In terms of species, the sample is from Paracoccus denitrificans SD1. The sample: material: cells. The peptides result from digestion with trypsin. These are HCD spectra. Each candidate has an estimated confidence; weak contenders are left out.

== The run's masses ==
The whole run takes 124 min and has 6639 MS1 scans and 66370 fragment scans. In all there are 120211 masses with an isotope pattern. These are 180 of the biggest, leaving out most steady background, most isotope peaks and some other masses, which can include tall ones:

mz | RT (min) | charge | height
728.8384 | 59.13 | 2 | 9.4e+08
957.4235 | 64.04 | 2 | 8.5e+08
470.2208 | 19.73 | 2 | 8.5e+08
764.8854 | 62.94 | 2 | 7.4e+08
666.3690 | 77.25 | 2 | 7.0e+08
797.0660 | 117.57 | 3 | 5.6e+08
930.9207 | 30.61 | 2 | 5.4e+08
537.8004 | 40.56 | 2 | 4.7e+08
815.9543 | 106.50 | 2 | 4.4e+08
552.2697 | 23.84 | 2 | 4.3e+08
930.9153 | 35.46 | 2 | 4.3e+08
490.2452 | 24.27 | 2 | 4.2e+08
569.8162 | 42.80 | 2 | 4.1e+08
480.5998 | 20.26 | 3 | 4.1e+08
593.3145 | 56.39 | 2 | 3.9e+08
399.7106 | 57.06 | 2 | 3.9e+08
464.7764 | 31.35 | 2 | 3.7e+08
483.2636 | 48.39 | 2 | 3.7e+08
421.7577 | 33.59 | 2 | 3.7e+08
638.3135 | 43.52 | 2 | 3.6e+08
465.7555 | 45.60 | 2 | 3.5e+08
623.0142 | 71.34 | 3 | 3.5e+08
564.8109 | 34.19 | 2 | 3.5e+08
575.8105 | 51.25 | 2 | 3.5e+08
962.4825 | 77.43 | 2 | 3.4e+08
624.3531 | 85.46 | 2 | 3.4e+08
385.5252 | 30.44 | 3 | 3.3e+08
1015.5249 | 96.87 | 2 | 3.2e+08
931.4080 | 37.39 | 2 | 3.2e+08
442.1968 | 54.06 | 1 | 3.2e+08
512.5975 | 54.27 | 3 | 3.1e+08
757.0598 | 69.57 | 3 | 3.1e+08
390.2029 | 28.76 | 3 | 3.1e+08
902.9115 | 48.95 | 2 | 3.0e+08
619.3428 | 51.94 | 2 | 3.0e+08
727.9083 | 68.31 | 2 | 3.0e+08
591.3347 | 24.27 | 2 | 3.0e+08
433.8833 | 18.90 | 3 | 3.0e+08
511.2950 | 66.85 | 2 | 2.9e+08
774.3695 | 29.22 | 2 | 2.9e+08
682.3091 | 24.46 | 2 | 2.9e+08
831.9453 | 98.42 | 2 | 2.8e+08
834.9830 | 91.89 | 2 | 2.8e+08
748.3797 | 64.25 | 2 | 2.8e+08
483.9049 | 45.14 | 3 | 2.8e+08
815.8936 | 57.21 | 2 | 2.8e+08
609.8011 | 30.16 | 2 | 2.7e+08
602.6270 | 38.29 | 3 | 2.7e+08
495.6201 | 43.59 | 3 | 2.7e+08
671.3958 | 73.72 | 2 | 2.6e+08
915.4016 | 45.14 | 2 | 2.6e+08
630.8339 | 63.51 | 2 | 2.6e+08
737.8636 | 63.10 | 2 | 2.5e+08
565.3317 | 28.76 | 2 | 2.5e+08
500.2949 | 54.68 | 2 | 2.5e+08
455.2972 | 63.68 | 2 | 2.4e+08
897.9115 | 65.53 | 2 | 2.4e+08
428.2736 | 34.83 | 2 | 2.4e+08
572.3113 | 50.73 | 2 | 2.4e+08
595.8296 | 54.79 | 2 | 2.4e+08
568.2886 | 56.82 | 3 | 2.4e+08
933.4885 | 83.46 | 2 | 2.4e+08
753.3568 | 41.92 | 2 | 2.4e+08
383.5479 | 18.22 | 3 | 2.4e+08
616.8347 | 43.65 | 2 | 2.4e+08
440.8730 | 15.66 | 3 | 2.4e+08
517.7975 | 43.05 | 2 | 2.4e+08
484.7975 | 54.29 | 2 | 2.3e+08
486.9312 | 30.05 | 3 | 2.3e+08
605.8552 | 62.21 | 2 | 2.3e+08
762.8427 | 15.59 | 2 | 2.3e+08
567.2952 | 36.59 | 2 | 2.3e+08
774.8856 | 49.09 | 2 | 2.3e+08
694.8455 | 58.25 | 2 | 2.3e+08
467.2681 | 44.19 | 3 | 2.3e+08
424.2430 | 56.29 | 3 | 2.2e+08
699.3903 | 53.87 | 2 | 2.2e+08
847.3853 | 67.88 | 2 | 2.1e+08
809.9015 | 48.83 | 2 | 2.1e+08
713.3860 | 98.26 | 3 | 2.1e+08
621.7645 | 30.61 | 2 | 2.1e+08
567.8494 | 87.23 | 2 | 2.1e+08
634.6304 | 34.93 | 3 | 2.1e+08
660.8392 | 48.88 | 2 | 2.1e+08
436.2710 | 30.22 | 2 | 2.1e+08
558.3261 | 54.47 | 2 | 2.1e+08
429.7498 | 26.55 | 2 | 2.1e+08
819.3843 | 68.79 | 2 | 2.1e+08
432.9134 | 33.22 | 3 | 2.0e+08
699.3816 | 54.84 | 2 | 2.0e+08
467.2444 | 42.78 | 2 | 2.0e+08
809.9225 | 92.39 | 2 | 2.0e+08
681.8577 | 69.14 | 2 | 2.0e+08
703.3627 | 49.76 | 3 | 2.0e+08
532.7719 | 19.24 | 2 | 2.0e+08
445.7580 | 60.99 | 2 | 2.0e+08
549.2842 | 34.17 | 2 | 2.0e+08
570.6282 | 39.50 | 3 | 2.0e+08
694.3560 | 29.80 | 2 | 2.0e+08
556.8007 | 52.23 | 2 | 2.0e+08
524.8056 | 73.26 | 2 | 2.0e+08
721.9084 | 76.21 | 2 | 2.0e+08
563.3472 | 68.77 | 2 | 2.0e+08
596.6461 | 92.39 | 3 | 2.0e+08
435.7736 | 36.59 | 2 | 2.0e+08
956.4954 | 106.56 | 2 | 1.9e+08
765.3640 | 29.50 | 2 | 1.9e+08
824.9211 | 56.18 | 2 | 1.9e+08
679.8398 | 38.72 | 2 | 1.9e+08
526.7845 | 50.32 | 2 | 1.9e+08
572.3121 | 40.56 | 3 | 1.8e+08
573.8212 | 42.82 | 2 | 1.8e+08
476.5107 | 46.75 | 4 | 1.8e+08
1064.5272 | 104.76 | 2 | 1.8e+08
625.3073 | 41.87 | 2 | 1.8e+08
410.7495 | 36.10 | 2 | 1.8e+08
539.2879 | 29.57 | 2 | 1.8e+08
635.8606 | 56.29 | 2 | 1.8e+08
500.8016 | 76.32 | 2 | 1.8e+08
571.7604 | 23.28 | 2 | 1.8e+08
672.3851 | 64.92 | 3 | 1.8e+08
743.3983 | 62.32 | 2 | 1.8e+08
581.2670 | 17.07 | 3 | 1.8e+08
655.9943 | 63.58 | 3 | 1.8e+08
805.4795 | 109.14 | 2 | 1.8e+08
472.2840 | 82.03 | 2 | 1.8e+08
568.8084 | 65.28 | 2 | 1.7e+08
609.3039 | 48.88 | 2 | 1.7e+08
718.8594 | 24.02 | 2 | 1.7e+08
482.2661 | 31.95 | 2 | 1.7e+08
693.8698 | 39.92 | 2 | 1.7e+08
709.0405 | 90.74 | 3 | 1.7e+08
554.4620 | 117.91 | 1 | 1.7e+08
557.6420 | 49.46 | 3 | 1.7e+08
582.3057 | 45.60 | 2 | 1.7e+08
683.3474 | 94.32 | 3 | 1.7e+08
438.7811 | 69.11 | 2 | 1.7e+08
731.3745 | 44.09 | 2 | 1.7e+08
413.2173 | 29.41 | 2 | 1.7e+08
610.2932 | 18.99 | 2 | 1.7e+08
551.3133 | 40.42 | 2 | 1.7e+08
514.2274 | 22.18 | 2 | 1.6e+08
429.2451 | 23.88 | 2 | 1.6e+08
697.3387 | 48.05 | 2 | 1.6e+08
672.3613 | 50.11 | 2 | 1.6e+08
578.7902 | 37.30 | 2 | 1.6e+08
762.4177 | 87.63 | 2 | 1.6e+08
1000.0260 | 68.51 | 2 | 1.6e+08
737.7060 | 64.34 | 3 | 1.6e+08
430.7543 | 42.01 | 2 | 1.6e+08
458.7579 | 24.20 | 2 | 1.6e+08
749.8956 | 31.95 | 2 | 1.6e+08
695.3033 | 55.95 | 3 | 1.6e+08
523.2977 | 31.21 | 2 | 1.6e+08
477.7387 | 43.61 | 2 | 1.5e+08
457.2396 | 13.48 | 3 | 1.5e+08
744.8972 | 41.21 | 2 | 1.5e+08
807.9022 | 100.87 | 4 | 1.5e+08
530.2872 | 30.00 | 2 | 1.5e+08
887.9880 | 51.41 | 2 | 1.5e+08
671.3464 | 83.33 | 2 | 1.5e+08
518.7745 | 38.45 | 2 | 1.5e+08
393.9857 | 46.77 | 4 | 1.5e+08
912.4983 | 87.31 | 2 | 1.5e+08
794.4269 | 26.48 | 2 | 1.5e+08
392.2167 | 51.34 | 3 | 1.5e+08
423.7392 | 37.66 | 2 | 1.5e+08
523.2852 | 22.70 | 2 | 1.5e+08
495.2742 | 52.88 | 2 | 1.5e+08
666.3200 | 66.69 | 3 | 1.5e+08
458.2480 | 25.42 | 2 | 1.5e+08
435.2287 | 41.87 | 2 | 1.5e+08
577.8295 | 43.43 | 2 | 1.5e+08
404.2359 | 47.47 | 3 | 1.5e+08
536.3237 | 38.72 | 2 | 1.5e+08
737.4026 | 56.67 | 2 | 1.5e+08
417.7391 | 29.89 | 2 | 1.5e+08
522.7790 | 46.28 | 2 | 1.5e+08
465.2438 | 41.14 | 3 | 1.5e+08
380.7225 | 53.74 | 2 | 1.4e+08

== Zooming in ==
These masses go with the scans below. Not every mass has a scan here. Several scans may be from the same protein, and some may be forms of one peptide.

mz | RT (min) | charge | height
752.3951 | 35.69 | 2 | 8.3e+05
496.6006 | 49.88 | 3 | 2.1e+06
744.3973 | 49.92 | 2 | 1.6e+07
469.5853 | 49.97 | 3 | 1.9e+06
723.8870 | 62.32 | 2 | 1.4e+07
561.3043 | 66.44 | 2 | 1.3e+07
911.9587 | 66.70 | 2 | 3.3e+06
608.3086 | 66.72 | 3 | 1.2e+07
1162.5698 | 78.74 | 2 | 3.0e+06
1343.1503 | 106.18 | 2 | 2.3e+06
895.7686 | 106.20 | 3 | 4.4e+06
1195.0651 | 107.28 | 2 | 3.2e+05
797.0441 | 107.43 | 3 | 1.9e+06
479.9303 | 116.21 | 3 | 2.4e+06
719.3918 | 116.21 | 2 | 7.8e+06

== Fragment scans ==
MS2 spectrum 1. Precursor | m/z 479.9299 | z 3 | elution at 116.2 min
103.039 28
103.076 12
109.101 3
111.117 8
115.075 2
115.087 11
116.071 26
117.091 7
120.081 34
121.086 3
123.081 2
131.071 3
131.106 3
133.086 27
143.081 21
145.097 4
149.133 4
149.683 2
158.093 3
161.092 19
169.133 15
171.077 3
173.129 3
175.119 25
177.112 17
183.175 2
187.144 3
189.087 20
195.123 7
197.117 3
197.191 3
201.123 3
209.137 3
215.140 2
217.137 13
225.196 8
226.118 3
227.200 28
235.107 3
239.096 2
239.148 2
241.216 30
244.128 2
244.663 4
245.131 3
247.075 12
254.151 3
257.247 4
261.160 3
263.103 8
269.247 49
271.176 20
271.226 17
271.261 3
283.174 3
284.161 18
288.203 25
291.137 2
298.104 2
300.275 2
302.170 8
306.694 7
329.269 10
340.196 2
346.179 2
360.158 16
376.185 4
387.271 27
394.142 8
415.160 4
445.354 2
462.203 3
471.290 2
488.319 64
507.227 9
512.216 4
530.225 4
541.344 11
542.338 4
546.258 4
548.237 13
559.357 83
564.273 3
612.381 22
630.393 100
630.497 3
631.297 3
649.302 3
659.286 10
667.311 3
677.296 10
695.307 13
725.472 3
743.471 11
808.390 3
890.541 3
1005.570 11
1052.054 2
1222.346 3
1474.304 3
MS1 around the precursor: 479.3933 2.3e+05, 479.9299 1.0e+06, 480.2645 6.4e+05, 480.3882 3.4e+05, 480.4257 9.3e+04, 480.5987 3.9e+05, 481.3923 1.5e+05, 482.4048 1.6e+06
Possible peptides: {"STLMDFLAATVLR": 0.99}
Source protein: Orotate phosphoribosyltransferase (pyrE, A1BAI8)
Labelled peaks: y6 at 630.393; y5 at 559.357; y4 at 488.319; imm. F at 120.081; y3 at 387.271; y2 at 288.203; y1 at 175.119; y6-H2O at 612.381; int AA at 143.081; b2 at 189.087; y2-NH3 at 271.176; a2 at 161.092; b3-H2O at 284.161; int LMD at 360.158; int LM-CO at 217.137; b5 at 548.237; b6 at 695.307; int MD at 247.075; y7 at 743.471; y9 at 1005.570; y5-H2O at 541.344; int AA-CO at 115.087; b6-H2O at 677.296; int LMDF at 507.227; b3 at 302.170; int MDF at 394.142; int DF at 263.103; y6-H2O^2+ at 306.694; int DFL at 376.185; y4^2+ at 244.663; b5-H2O at 530.225; y8 at 890.541; int DF-CO at 235.107; y7-H2O at 725.472; int TV at 201.123; b7 at 808.390; int TV-CO at 173.129; int TL-CO at 187.144; a6 at 667.311; int LM at 245.131; int AAT-H2O at 226.118; y1-NH3 at 158.093; b2-H2O at 171.077; int FL at 261.160; imm. F isotope at 121.086; int AAT at 244.128; int TLM at 346.179; y4-NH3 at 471.290; int TL at 215.140

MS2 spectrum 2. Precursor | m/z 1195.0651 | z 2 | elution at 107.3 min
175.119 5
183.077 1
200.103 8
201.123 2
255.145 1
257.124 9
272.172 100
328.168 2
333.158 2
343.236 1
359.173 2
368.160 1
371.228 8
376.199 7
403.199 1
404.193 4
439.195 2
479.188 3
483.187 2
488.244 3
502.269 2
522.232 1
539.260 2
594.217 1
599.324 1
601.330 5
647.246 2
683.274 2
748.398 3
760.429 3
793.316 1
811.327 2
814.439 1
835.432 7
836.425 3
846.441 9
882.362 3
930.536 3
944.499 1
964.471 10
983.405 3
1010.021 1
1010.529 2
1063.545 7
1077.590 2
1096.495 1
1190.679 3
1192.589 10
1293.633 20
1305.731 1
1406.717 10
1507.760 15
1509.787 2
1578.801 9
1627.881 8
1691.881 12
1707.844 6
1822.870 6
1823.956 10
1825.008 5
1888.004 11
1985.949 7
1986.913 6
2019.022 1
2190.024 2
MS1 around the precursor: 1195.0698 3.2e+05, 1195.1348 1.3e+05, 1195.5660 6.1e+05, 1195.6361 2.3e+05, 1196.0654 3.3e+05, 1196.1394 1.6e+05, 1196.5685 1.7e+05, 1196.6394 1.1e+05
Possible peptides: {"AQGFYDEATLTEVESFLTDPR": 0.99}
Source protein: Orotate phosphoribosyltransferase (pyrE, A1BAI8)
Labelled peaks: y2 at 272.172; y11 at 1293.633; y13 at 1507.760; y8 at 964.471; y10 at 1192.589; y12 at 1406.717; y14 at 1578.801; b3 at 257.124; b2 at 200.103; a4 at 376.199; y7 at 835.432; y9 at 1063.545; y17 at 1985.949; y16 at 1822.870; y15 at 1707.844; y1 at 175.119; y5 at 601.330; b4 at 404.193; b9 at 983.405; y4 at 488.244; y6 at 748.398; b8 at 882.362; int GFYD at 483.187; y19 at 2190.024; b7 at 811.327; int QGF at 333.158; b7-H2O at 793.316; int GFY at 368.160; b2-NH3 at 183.077; b10 at 1096.495; y2-NH3 at 255.145

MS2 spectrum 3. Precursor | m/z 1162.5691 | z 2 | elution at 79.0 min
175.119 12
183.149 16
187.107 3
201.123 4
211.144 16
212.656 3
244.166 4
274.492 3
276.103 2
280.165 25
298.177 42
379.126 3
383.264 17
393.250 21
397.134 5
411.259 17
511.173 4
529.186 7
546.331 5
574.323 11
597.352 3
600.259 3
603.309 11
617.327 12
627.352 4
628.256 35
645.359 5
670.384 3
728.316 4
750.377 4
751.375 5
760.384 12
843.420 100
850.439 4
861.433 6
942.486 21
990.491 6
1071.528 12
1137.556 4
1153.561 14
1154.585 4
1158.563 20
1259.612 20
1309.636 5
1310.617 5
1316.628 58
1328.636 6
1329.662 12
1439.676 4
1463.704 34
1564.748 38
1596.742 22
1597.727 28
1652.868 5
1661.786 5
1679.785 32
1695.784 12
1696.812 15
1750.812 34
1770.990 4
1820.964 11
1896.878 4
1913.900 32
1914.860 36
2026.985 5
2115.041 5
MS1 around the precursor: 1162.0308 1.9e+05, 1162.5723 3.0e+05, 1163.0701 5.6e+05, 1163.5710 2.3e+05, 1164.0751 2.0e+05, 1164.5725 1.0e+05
Possible peptides: unassigned

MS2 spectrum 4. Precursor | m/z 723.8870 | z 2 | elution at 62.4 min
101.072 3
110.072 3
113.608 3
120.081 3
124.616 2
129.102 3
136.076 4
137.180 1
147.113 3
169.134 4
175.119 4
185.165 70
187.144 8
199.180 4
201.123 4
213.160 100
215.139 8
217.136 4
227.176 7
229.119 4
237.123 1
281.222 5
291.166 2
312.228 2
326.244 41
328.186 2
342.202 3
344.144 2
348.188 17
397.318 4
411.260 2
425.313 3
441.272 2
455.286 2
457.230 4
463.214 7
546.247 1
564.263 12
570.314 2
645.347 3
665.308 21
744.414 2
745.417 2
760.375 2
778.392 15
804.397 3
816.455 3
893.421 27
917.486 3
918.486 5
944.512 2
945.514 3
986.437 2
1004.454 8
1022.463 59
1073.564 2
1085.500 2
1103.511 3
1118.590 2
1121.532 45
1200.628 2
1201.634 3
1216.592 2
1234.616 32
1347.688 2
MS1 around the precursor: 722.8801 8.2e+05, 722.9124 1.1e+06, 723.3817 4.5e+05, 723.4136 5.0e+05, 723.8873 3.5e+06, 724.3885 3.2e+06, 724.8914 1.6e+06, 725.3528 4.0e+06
Possible peptides: {"VLLVEDLTTDGGSK": 0.99}
Source protein: Orotate phosphoribosyltransferase (pyrE, A1BAI8)
Labelled peaks: b2 at 213.160; a2 at 185.165; y10 at 1022.463; y11 at 1121.532; b3 at 326.244; y12 at 1234.616; y9 at 893.421; y7 at 665.308; y4 at 348.188; y8 at 778.392; y6 at 564.263; int LT-CO at 187.144; y10-H2O at 1004.454; int LT at 215.139; int LL at 227.176; y5 at 463.214; int VE at 229.119; int LL-CO at 199.180; int VE-CO at 201.123; int LVED at 457.230; a4 at 397.318; b4 at 425.313; int LVE at 342.202; y1-H2O at 129.102; y11-H2O at 1103.511; y1 at 147.113; int LLVE at 455.286; int VED at 344.144; y3 at 291.166; y13 at 1347.688; y6-H2O at 546.247

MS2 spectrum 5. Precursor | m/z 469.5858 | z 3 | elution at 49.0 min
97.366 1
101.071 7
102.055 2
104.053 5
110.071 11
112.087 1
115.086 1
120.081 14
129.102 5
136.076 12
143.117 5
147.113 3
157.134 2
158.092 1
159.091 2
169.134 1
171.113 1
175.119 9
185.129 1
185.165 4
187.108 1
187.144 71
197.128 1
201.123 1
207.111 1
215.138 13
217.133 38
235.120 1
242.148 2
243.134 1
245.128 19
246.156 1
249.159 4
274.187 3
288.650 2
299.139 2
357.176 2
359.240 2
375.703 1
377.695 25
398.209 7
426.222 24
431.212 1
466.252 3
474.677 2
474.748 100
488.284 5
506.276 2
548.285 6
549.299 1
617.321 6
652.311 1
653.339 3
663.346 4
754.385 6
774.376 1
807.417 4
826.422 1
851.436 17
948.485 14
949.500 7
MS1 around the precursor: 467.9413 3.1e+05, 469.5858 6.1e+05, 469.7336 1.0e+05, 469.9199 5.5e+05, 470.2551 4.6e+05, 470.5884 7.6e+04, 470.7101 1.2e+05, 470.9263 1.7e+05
Possible peptides: {"TLPFPPHEEIAR": 0.99}
Source protein: Orotate phosphoribosyltransferase (pyrE, A1BAI8)
Labelled peaks: y8^2+ at 474.748; a2 at 187.144; int PF-CO at 217.133; y6^2+ at 377.695; y7^2+ at 426.222; int PF at 245.128; y7 at 851.436; y8 at 948.485; imm. F at 120.081; b2 at 215.138; imm. H at 110.071; y1 at 175.119; y10^3+ at 398.209; y5 at 617.321; y6 at 754.385; y9^2+ at 548.285; y4 at 488.284; imm. E at 102.055; int IA-CO at 157.134; y3 at 359.240; imm. R-NH3 at 112.087; y2 at 246.156; y1-NH3 at 158.092; int PH at 235.120; int IA at 185.129; int EI at 243.134; b2-H2O at 197.128

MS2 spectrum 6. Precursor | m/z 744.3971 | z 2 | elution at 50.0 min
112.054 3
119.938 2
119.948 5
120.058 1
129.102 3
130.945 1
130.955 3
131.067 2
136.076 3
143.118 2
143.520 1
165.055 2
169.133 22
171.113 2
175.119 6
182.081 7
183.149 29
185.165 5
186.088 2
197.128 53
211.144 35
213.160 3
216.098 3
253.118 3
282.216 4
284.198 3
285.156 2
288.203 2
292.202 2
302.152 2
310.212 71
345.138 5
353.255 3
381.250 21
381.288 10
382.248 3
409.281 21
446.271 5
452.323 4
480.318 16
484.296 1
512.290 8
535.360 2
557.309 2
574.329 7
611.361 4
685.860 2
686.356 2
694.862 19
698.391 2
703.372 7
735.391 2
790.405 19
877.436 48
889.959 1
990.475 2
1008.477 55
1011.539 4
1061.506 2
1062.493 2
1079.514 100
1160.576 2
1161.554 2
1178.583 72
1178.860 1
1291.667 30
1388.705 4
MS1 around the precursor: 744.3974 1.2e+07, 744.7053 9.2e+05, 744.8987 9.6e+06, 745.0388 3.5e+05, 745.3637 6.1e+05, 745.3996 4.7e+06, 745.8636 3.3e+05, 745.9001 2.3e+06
Possible peptides: {"VPIVAMSSEQGTLR": 0.99}
Source protein: Pyruvate kinase (Pden_2276, A1B4C4)
Labelled peaks: y10 at 1079.514; y11 at 1178.583; b3 at 310.212; y9 at 1008.477; b2 at 197.128; y8 at 877.436; int PI at 211.144; y12 at 1291.667; int PI-CO at 183.149; a2 at 169.133; b4 at 409.281; int PIVA at 381.250; y7 at 790.405; y13^2+ at 694.862; b5 at 480.318; a4 at 381.288; int PIVAM at 512.290; y5 at 574.329; y6 at 703.372; y1 at 175.119; int IV-CO at 185.165; y4 at 446.271; int SEQ at 345.138; b6 at 611.361; a5 at 452.323; a3 at 282.216; int IVA at 284.198; int IV at 213.160; int QG at 186.088; y10-H2O at 1061.506; y9-H2O at 990.475; b3-H2O at 292.202; y13-H2O^2+ isotope at 686.356; parent-H2O^2+ at 735.391; int VA at 171.113; y10-NH3 at 1062.493; b7 at 698.391; y11-H2O at 1160.576; int VA-CO at 143.118; y2 at 288.203; y13-H2O^2+ at 685.860; y5-NH3 at 557.309; y11-NH3 at 1161.554; int VAM at 302.152

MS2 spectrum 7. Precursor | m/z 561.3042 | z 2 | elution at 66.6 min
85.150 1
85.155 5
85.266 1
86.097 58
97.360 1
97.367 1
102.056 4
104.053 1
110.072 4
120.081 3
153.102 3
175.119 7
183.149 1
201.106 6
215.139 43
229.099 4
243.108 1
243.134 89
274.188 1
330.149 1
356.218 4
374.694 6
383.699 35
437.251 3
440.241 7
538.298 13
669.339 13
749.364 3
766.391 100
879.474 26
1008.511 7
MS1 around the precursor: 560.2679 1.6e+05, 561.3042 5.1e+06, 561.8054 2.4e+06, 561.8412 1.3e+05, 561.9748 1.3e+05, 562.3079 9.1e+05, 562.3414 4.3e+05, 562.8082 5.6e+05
Possible peptides: {"LELPMTYVR": 0.99}
Source protein: Orotate phosphoribosyltransferase (pyrE, A1BAI8)
Labelled peaks: y6 at 766.391; b2 at 243.134; imm. L/I at 86.097; a2 at 215.139; y6^2+ at 383.699; y7 at 879.474; y5 at 669.339; y4 at 538.298; y7^2+ at 440.241; y1 at 175.119; y8 at 1008.511; y6-H2O^2+ at 374.694; int PM-CO at 201.106; int PM at 229.099; imm. E at 102.056; b3 at 356.218; y3 at 437.251; y6-NH3 at 749.364; int PMT at 330.149; y2 at 274.188; imm. M at 104.053

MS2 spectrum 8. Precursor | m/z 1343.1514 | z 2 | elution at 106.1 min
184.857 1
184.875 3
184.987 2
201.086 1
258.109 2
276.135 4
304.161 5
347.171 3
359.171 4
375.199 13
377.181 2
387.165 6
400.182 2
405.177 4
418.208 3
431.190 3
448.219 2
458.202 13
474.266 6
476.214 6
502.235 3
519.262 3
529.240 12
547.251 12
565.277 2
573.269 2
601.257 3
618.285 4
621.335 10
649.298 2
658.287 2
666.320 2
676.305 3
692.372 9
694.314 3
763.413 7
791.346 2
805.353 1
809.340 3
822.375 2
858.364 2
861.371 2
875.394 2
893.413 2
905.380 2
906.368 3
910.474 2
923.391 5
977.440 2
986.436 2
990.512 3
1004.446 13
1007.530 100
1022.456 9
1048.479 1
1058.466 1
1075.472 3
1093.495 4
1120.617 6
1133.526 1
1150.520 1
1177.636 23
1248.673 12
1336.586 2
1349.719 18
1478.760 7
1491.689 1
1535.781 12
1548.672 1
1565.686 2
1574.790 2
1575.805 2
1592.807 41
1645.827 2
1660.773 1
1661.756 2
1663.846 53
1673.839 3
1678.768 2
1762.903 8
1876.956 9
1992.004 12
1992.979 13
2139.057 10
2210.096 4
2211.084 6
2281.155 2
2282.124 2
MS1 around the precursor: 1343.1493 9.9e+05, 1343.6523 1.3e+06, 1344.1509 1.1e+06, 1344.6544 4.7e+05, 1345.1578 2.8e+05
Possible peptides: {"EAGFAAFDNVAGGETAGIPFAAFVAER": 0.99}
Source protein: Orotate phosphoribosyltransferase (pyrE, A1BAI8)
Labelled peaks: y9 at 1007.530; y17 at 1663.846; y16 at 1592.807; y11 at 1177.636; y13 at 1349.719; b10-H2O at 1004.446; y3 at 375.199; b5-H2O at 458.202; y20 at 1992.004; y12 at 1248.673; y15 at 1535.781; b6-H2O at 529.240; b6 at 547.251; y21 at 2139.057; y5 at 621.335; b10 at 1022.456; y6 at 692.372; y19 at 1876.956; y18 at 1762.903; y14 at 1478.760; y7 at 763.413; y22 isotope at 2211.084; y4 at 474.266; y10 at 1120.617; b4-H2O at 387.165; b5 at 476.214; y2 at 304.161; b9 at 923.391; b11 at 1093.495; b4 at 405.177; y22 at 2210.096; int AGF at 276.135; b9-NH3 at 906.368; int AGFA at 347.171; b7-H2O at 676.305; b8 at 809.340; b7 at 694.314; b11-H2O at 1075.472; y9-NH3 at 990.512; y16-H2O isotope at 1575.805; a5 at 448.219; y8 at 910.474; y16-H2O at 1574.790; int DNVA at 400.182; b18-NH3 at 1661.756; b9-H2O at 905.380; a4 at 377.181; b8-H2O at 791.346; b18 at 1678.768; a7 at 666.320; b17 at 1565.686; b14 at 1336.586; b3 at 258.109; y17-H2O at 1645.827; b12 at 1150.520; b18-H2O at 1660.773; b17-NH3 at 1548.672; b2 at 201.086

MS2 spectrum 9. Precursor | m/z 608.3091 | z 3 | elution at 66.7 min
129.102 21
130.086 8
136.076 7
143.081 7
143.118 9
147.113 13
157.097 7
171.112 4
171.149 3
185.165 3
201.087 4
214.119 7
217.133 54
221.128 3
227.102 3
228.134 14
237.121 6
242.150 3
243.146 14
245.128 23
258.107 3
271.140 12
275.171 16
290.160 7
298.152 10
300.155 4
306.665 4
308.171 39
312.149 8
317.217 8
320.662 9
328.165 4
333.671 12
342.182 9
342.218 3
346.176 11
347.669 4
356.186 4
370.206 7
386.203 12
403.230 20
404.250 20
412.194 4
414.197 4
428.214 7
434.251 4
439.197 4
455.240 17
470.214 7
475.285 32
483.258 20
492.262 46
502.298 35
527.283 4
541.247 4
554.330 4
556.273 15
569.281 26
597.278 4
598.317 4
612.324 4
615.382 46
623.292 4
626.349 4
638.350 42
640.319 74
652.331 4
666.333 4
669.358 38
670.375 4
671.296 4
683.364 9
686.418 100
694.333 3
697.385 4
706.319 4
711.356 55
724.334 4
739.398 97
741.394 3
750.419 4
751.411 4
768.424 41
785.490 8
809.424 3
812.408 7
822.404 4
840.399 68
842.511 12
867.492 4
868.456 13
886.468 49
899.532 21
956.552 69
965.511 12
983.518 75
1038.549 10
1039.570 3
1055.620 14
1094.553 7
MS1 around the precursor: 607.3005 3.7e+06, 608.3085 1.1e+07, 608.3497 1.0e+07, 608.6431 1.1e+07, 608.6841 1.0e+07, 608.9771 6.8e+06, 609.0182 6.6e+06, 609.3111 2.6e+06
Possible peptides: {"AVHFNAAEPFTYASGLK": 0.99}
Source protein: Orotate phosphoribosyltransferase (pyrE, A1BAI8)
Labelled peaks: y7 at 739.398; y9 at 983.518; b6 at 640.319; b8 at 840.399; b7 at 711.356; int PF-CO at 217.133; y8 at 886.468; y9^2+ at 492.262; y6 at 638.350; b3 at 308.171; y5 at 475.285; b5 at 569.281; int PF at 245.128; y1-H2O at 129.102; y4 at 404.250; y9-H2O^2+ at 483.258; b4 at 455.240; y8-H2O at 868.456; y1 at 147.113; y9-H2O at 965.511; int PFT at 346.176; b6^2+ at 320.662; a2 at 143.118; a7 at 683.364; y1-NH3 at 130.086; y3 at 317.217; b6-NH3^2+ at 312.149; a8 at 812.408; int HFNA at 470.214; b3-H2O at 290.160; y7^2+ at 370.206; y10-H2O at 1094.553; imm. Y at 136.076; int AA at 143.081; a6 at 612.324; int AE at 201.087; int PFT-H2O at 328.165; b2 at 171.112; b8-NH3^2+ at 412.194; b6-NH3 at 623.292; b7^2+ at 356.186; b7-NH3^2+ at 347.669; int EP at 227.102; b7-NH3 at 694.333

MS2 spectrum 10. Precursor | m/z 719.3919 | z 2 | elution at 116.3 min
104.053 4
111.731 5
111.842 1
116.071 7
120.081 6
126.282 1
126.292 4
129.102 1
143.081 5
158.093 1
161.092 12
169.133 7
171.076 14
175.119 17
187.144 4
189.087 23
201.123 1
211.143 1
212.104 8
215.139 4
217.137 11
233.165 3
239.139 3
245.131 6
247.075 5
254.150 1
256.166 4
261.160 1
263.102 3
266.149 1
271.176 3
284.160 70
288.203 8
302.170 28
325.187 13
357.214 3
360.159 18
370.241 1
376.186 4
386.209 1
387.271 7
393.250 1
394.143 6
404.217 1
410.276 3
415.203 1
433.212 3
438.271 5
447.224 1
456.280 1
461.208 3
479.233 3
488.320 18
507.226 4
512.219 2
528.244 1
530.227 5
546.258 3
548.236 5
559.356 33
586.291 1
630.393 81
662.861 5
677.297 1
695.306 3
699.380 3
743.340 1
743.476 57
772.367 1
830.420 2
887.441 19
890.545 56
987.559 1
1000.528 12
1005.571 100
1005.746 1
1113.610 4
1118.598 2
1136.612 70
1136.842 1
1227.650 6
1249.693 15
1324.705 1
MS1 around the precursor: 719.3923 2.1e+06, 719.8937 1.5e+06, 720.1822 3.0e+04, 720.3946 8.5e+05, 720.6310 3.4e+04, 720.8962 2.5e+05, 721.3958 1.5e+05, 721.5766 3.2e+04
The same neutral mass as scan 1, in a different charge state and at about the same time. Shared peaks include scan 1's y2, y3, y4, y5, y6, y7, y8 and y9.
Possible peptides: {"STLMDFLAATVLR": 0.99}
Source protein: Orotate phosphoribosyltransferase (pyrE, A1BAI8)
Labelled peaks: y9 at 1005.571; y6 at 630.393; b3-H2O at 284.160; y10 at 1136.612; y7 at 743.476; y8 at 890.545; y5 at 559.356; b3 at 302.170; b2 at 189.087; int LMD at 360.159; y4 at 488.320; y1 at 175.119; y11 at 1249.693; b2-H2O at 171.076; a2 at 161.092; int LM-CO at 217.137; y2 at 288.203; y3 at 387.271; int MDF at 394.143; imm. F at 120.081; int LM at 245.131; b5-H2O at 530.227; int AA at 143.081; b5 at 548.236; int MD at 247.075; int LMDF at 507.226; int LAA at 256.166; int TL-CO at 187.144; int TL at 215.139; int DFL at 376.186; imm. M at 104.053; int TLMD at 461.208; y2-NH3 at 271.176; b6 at 695.306; int DF at 263.102; int FL-CO at 233.165; b4 at 433.212; int LAAT at 357.214; y10-H2O at 1118.598; y9-H2O at 987.559; b4-H2O at 415.203; int FL at 261.160; b6-H2O at 677.297; y3-NH3 at 370.241; int DFLA at 447.224; int TV at 201.123; y1-NH3 at 158.093

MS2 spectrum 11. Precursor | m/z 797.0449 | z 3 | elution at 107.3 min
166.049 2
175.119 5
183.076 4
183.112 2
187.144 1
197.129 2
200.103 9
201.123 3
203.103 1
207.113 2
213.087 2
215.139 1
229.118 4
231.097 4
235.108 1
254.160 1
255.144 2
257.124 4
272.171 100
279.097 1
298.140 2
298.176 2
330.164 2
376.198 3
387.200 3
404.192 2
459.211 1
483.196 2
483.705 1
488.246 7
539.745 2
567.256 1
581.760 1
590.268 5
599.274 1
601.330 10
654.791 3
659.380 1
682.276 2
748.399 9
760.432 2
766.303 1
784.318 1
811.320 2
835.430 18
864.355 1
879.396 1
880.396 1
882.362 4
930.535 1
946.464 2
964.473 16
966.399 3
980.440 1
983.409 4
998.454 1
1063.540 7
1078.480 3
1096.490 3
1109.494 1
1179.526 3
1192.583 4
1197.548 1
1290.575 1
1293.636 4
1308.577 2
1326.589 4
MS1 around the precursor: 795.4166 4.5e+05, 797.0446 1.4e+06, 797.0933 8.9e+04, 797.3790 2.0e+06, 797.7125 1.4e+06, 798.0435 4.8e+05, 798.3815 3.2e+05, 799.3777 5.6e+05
Same neutral mass as scan 2, in a different charge state and at about the same time. Recurring here: scan 2's y4, y5, y6, y7, y8, y9, y10 and y11.
Possible peptides: {"AQGFYDEATLTEVESFLTDPR": 0.99}
Source protein: Orotate phosphoribosyltransferase (pyrE, A1BAI8)
Labelled peaks: y2 at 272.171; y7 at 835.430; y8 at 964.473; y5 at 601.330; b2 at 200.103; y6 at 748.399; y4 at 488.246; y9 at 1063.540; y1 at 175.119; b2-NH3 at 183.076; b9 at 983.409; int TE at 231.097; y11 at 1293.636; b3 at 257.124; y10 at 1192.583; int EV at 229.118; b12 at 1326.589; b8 at 882.362; b10 at 1096.490; int EV-CO at 201.123; y3 at 387.200; b11-H2O at 1179.526; b10-H2O at 1078.480; a4 at 376.198; b12-H2O at 1308.577; b4 at 404.192; y2-NH3 at 255.144; b7 at 811.320; int TL-H2O at 197.129; int DP at 213.087; b6 at 682.276; int SF-CO at 207.113; int TEV at 330.164; y8-H2O at 946.464; int TL-CO at 187.144; int TE-CO at 203.103; int TEVE at 459.211; int SF at 235.108; b8-H2O at 864.355; b11 at 1197.548; b5 at 567.256; int TL at 215.139; y2-H2O at 254.160; int YD at 279.097

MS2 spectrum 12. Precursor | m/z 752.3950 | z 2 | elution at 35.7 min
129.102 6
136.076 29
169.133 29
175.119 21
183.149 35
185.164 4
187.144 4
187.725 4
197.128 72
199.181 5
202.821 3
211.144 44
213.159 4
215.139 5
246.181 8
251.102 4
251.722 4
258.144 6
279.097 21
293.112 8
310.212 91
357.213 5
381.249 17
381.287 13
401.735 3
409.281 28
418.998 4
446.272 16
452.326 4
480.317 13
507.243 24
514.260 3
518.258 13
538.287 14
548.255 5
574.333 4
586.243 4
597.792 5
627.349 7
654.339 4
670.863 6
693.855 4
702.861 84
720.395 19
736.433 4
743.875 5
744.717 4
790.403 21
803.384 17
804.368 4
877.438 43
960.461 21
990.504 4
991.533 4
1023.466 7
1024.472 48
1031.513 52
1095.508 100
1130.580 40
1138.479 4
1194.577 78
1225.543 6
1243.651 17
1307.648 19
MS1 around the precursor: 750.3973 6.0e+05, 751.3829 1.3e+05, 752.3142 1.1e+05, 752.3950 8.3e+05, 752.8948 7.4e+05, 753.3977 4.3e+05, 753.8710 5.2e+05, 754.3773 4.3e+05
Relative to scan 6, the neutral mass is about 16.00 Da heavier. Recurring here: that scan's b3, b4, b5, y1, y4, y5, y7 and y8. Moved by the same mass, divided by the ion's charge: that scan's b6 to 627.349, y9 to 1024.472, y10 to 1095.508, y11 to 1194.577, y13^2+ to 702.861.
Possible peptides: {"VPIVAM(ox)SSEQGTLR": 0.99}
Source protein: Pyruvate kinase (Pden_2276, A1B4C4)
Labelled peaks: y10 at 1095.508; b3 at 310.212; y13^2+ at 702.861; y11 at 1194.577; b2 at 197.128; y10-CH4SO at 1031.513; y9 at 1024.472; int PI at 211.144; y8 at 877.438; y11-CH4SO at 1130.580; int PI-CO at 183.149; a2 at 169.133; b4 at 409.281; y1 at 175.119; y7 at 790.403; parent-CH4SO^2+ at 720.395; int PIVA at 381.249; y4 at 446.272; b5 at 480.317; a4 at 381.287; b6 at 627.349; y13-CH4SO^2+ at 670.863; y10^2+ at 548.255; y11^2+ at 597.792; parent-NH3^2+ at 743.875; int TL at 215.139; int TL-CO at 187.144; y5 at 574.333; int IV at 213.159; int IV-CO at 185.164; a5 at 452.326; y12^2+ at 654.339; y13-H2O^2+ at 693.855

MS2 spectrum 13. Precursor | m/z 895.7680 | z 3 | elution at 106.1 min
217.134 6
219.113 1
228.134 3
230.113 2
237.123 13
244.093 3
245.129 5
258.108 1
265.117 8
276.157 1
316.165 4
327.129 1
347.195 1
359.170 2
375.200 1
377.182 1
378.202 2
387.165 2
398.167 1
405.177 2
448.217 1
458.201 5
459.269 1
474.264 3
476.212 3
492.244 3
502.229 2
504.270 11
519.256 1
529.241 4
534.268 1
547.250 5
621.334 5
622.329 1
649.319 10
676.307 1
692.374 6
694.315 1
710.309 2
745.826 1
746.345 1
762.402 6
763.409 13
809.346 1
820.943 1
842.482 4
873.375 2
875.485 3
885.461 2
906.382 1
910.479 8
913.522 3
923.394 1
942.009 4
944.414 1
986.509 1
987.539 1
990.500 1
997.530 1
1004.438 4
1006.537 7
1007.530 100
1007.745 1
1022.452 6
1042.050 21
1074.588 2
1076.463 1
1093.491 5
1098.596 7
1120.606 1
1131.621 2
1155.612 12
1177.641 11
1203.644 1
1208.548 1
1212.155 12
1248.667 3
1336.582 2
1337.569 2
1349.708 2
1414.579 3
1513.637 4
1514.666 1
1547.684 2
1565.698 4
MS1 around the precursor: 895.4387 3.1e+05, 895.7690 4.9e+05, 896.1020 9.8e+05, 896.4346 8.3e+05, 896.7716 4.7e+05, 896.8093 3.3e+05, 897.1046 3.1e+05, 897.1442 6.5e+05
Same neutral mass as scan 8, in a different charge state and at about the same time. The peaks in common include scan 8's y6, y7, y8, y9, y10, y11, y12 and y13.
Possible peptides: {"EAGFAAFDNVAGGETAGIPFAAFVAER": 0.99}
Source protein: Orotate phosphoribosyltransferase (pyrE, A1BAI8)
Labelled peaks: y9 at 1007.530; y7 at 763.409; y9^2+ at 504.270; y11 at 1177.641; y8 at 910.479; b10 at 1022.452; int PF-CO at 217.134; y6 at 692.374; b6 at 547.250; b5-H2O at 458.201; b11 at 1093.491; int PF at 245.129; y5 at 621.334; b6-H2O at 529.241; int PFA at 316.165; b17 at 1565.698; b10-H2O at 1004.438; y12 at 1248.667; int GGE at 244.093; b5 at 476.212; y4 at 474.264; int VAG at 228.134; b4 at 405.177; b4-H2O at 387.165; y13 at 1349.708; a3 at 230.113; b14 at 1336.582; b17-H2O at 1547.684; y9-NH3 at 990.500; y3 at 375.200; int FA at 219.113; b7 at 694.315; a4 at 377.182; b9 at 923.394; y10 at 1120.606; b11-NH3 at 1076.463; int PFAAF at 534.268; b7-H2O at 676.307; b3 at 258.108; a6 at 519.256; b8 at 809.346; a5 at 448.217
Probable second peptide in the scan: TYLNIAELERPASLEEAVLEVAEK [z=3] - b2 at 265.117; y2 at 276.157; y3 at 347.195; b3 at 378.202; b4 at 492.244; y9 at 987.539; b10 at 1203.644

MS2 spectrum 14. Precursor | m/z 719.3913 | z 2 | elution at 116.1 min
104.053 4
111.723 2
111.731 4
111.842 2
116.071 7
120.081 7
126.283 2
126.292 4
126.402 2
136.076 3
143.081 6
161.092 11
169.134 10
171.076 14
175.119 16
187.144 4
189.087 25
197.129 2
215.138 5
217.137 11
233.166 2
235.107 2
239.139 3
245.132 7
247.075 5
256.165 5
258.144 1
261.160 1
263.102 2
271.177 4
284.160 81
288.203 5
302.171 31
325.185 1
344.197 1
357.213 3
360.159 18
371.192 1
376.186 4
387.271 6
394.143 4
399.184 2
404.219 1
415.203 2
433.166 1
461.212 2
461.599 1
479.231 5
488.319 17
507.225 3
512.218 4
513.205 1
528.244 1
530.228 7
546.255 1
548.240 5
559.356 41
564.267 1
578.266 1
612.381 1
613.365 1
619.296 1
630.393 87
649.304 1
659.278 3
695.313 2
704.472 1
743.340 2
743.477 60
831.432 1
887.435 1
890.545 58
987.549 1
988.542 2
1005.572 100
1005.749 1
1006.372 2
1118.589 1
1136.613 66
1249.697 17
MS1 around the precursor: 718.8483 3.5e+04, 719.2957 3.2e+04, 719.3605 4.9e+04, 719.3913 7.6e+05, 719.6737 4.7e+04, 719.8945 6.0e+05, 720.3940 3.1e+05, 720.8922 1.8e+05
Same neutral mass as scan 1, at another charge and at about the same time. The peaks in common include that scan's y2, y3, y4, y5, y6, y7, y8 and y9.
Possible peptides: {"STLMDFLAATVLR": 0.99}
Source protein: Orotate phosphoribosyltransferase (pyrE, A1BAI8)
Labelled peaks: y9 at 1005.572; y6 at 630.393; b3-H2O at 284.160; y10 at 1136.613; y7 at 743.477; y8 at 890.545; y5 at 559.356; b3 at 302.171; b2 at 189.087; int LMD at 360.159; y4 at 488.319; y11 at 1249.697; y1 at 175.119; b2-H2O at 171.076; a2 at 161.092; int LM-CO at 217.137; int LM at 245.132; b5-H2O at 530.228; imm. F at 120.081; int AA at 143.081; y3 at 387.271; y2 at 288.203; int LAA at 256.165; int MD at 247.075; b5 at 548.240; int TL at 215.138; imm. M at 104.053; int DFL at 376.186; y2-NH3 at 271.177; int TL-CO at 187.144; int MDF at 394.143; int LAAT at 357.213; int LMDF at 507.225; b6 at 695.313; int DF at 263.102; int FL-CO at 233.166; b4-H2O at 415.203; y9-NH3 at 988.542; int DF-CO at 235.107; int TL-H2O at 197.129; int FL at 261.160; y6-H2O at 612.381; y6-NH3 at 613.365

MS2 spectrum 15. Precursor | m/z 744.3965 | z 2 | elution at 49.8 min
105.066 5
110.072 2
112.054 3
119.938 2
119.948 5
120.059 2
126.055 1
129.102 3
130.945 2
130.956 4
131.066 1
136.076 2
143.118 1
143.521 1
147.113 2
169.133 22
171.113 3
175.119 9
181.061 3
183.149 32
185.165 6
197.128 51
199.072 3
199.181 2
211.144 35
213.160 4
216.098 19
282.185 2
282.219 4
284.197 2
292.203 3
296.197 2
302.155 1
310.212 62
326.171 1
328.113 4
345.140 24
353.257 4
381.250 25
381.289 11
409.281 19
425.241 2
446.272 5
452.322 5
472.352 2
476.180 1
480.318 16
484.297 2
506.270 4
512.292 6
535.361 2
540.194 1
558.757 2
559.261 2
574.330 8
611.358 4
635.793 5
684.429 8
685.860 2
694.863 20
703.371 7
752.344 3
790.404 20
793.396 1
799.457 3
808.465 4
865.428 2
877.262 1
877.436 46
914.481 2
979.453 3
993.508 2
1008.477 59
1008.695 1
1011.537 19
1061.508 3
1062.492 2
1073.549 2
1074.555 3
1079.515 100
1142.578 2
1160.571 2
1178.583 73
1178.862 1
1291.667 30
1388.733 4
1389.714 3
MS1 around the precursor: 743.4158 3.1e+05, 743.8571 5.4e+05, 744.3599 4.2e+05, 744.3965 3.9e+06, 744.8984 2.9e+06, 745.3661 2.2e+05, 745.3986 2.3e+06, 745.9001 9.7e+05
The same precursor as scan 6 and at about the same time. Shared peaks include that scan's y6, y7, y8, y9, y10, y11, y12 and y13^2+.
Possible peptides: {"VPIVAMSSEQGTLR": 0.99}
Source protein: Pyruvate kinase (Pden_2276, A1B4C4)
Labelled peaks: y10 at 1079.515; y11 at 1178.583; b3 at 310.212; y9 at 1008.477; b2 at 197.128; y8 at 877.436; int PI at 211.144; int PI-CO at 183.149; y12 at 1291.667; int PIVA at 381.250; int SEQ at 345.140; a2 at 169.133; y7 at 790.404; y13^2+ at 694.863; b4 at 409.281; b5 at 480.318; a4 at 381.289; y1 at 175.119; y5 at 574.330; y6 at 703.371; int PIVAM at 512.292; int IV-CO at 185.165; a5 at 452.322; y4 at 446.272; b6 at 611.358; a3 at 282.219; int IV at 213.160; b3-H2O at 292.203; y10-H2O at 1061.508; int VA at 171.113; y13-H2O^2+ at 685.860; y10-NH3 at 1062.492; int IVA at 284.197; y11-H2O at 1160.571; int VA-CO at 143.118; int VAM at 302.155

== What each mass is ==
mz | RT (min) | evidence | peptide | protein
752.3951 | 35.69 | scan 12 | VPIVAM(ox)SSEQGTLR | Pyruvate kinase (A1B4C4)
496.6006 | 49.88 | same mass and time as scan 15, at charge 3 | VPIVAMSSEQGTLR | Pyruvate kinase (A1B4C4)
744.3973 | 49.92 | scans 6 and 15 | VPIVAMSSEQGTLR | Pyruvate kinase (A1B4C4)
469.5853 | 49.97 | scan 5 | TLPFPPHEEIAR | pyrE
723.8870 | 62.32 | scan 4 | VLLVEDLTTDGGSK | pyrE
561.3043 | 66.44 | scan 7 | LELPMTYVR | pyrE
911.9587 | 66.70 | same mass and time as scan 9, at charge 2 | AVHFNAAEPFTYASGLK | pyrE
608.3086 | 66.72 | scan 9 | AVHFNAAEPFTYASGLK | pyrE
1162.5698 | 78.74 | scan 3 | unknown | -
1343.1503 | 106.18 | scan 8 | EAGFAAFDNVAGGETAGIPFAAFVAER | pyrE
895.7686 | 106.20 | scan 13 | EAGFAAFDNVAGGETAGIPFAAFVAER | pyrE
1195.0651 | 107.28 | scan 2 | AQGFYDEATLTEVESFLTDPR | pyrE
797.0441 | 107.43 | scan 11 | AQGFYDEATLTEVESFLTDPR | pyrE
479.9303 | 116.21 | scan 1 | STLMDFLAATVLR | pyrE
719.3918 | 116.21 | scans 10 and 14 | STLMDFLAATVLR | pyrE

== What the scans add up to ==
- Scans 1, 2, 4, 5, 7, 8, 9, 10, 11, 13 and 14: 7 peptides of Orotate phosphoribosyltransferase (pyrE, A1BAI8). These scans cover residues 2-13, 24-40, 58-106, 128-141 and 196-216 of its 223 residues.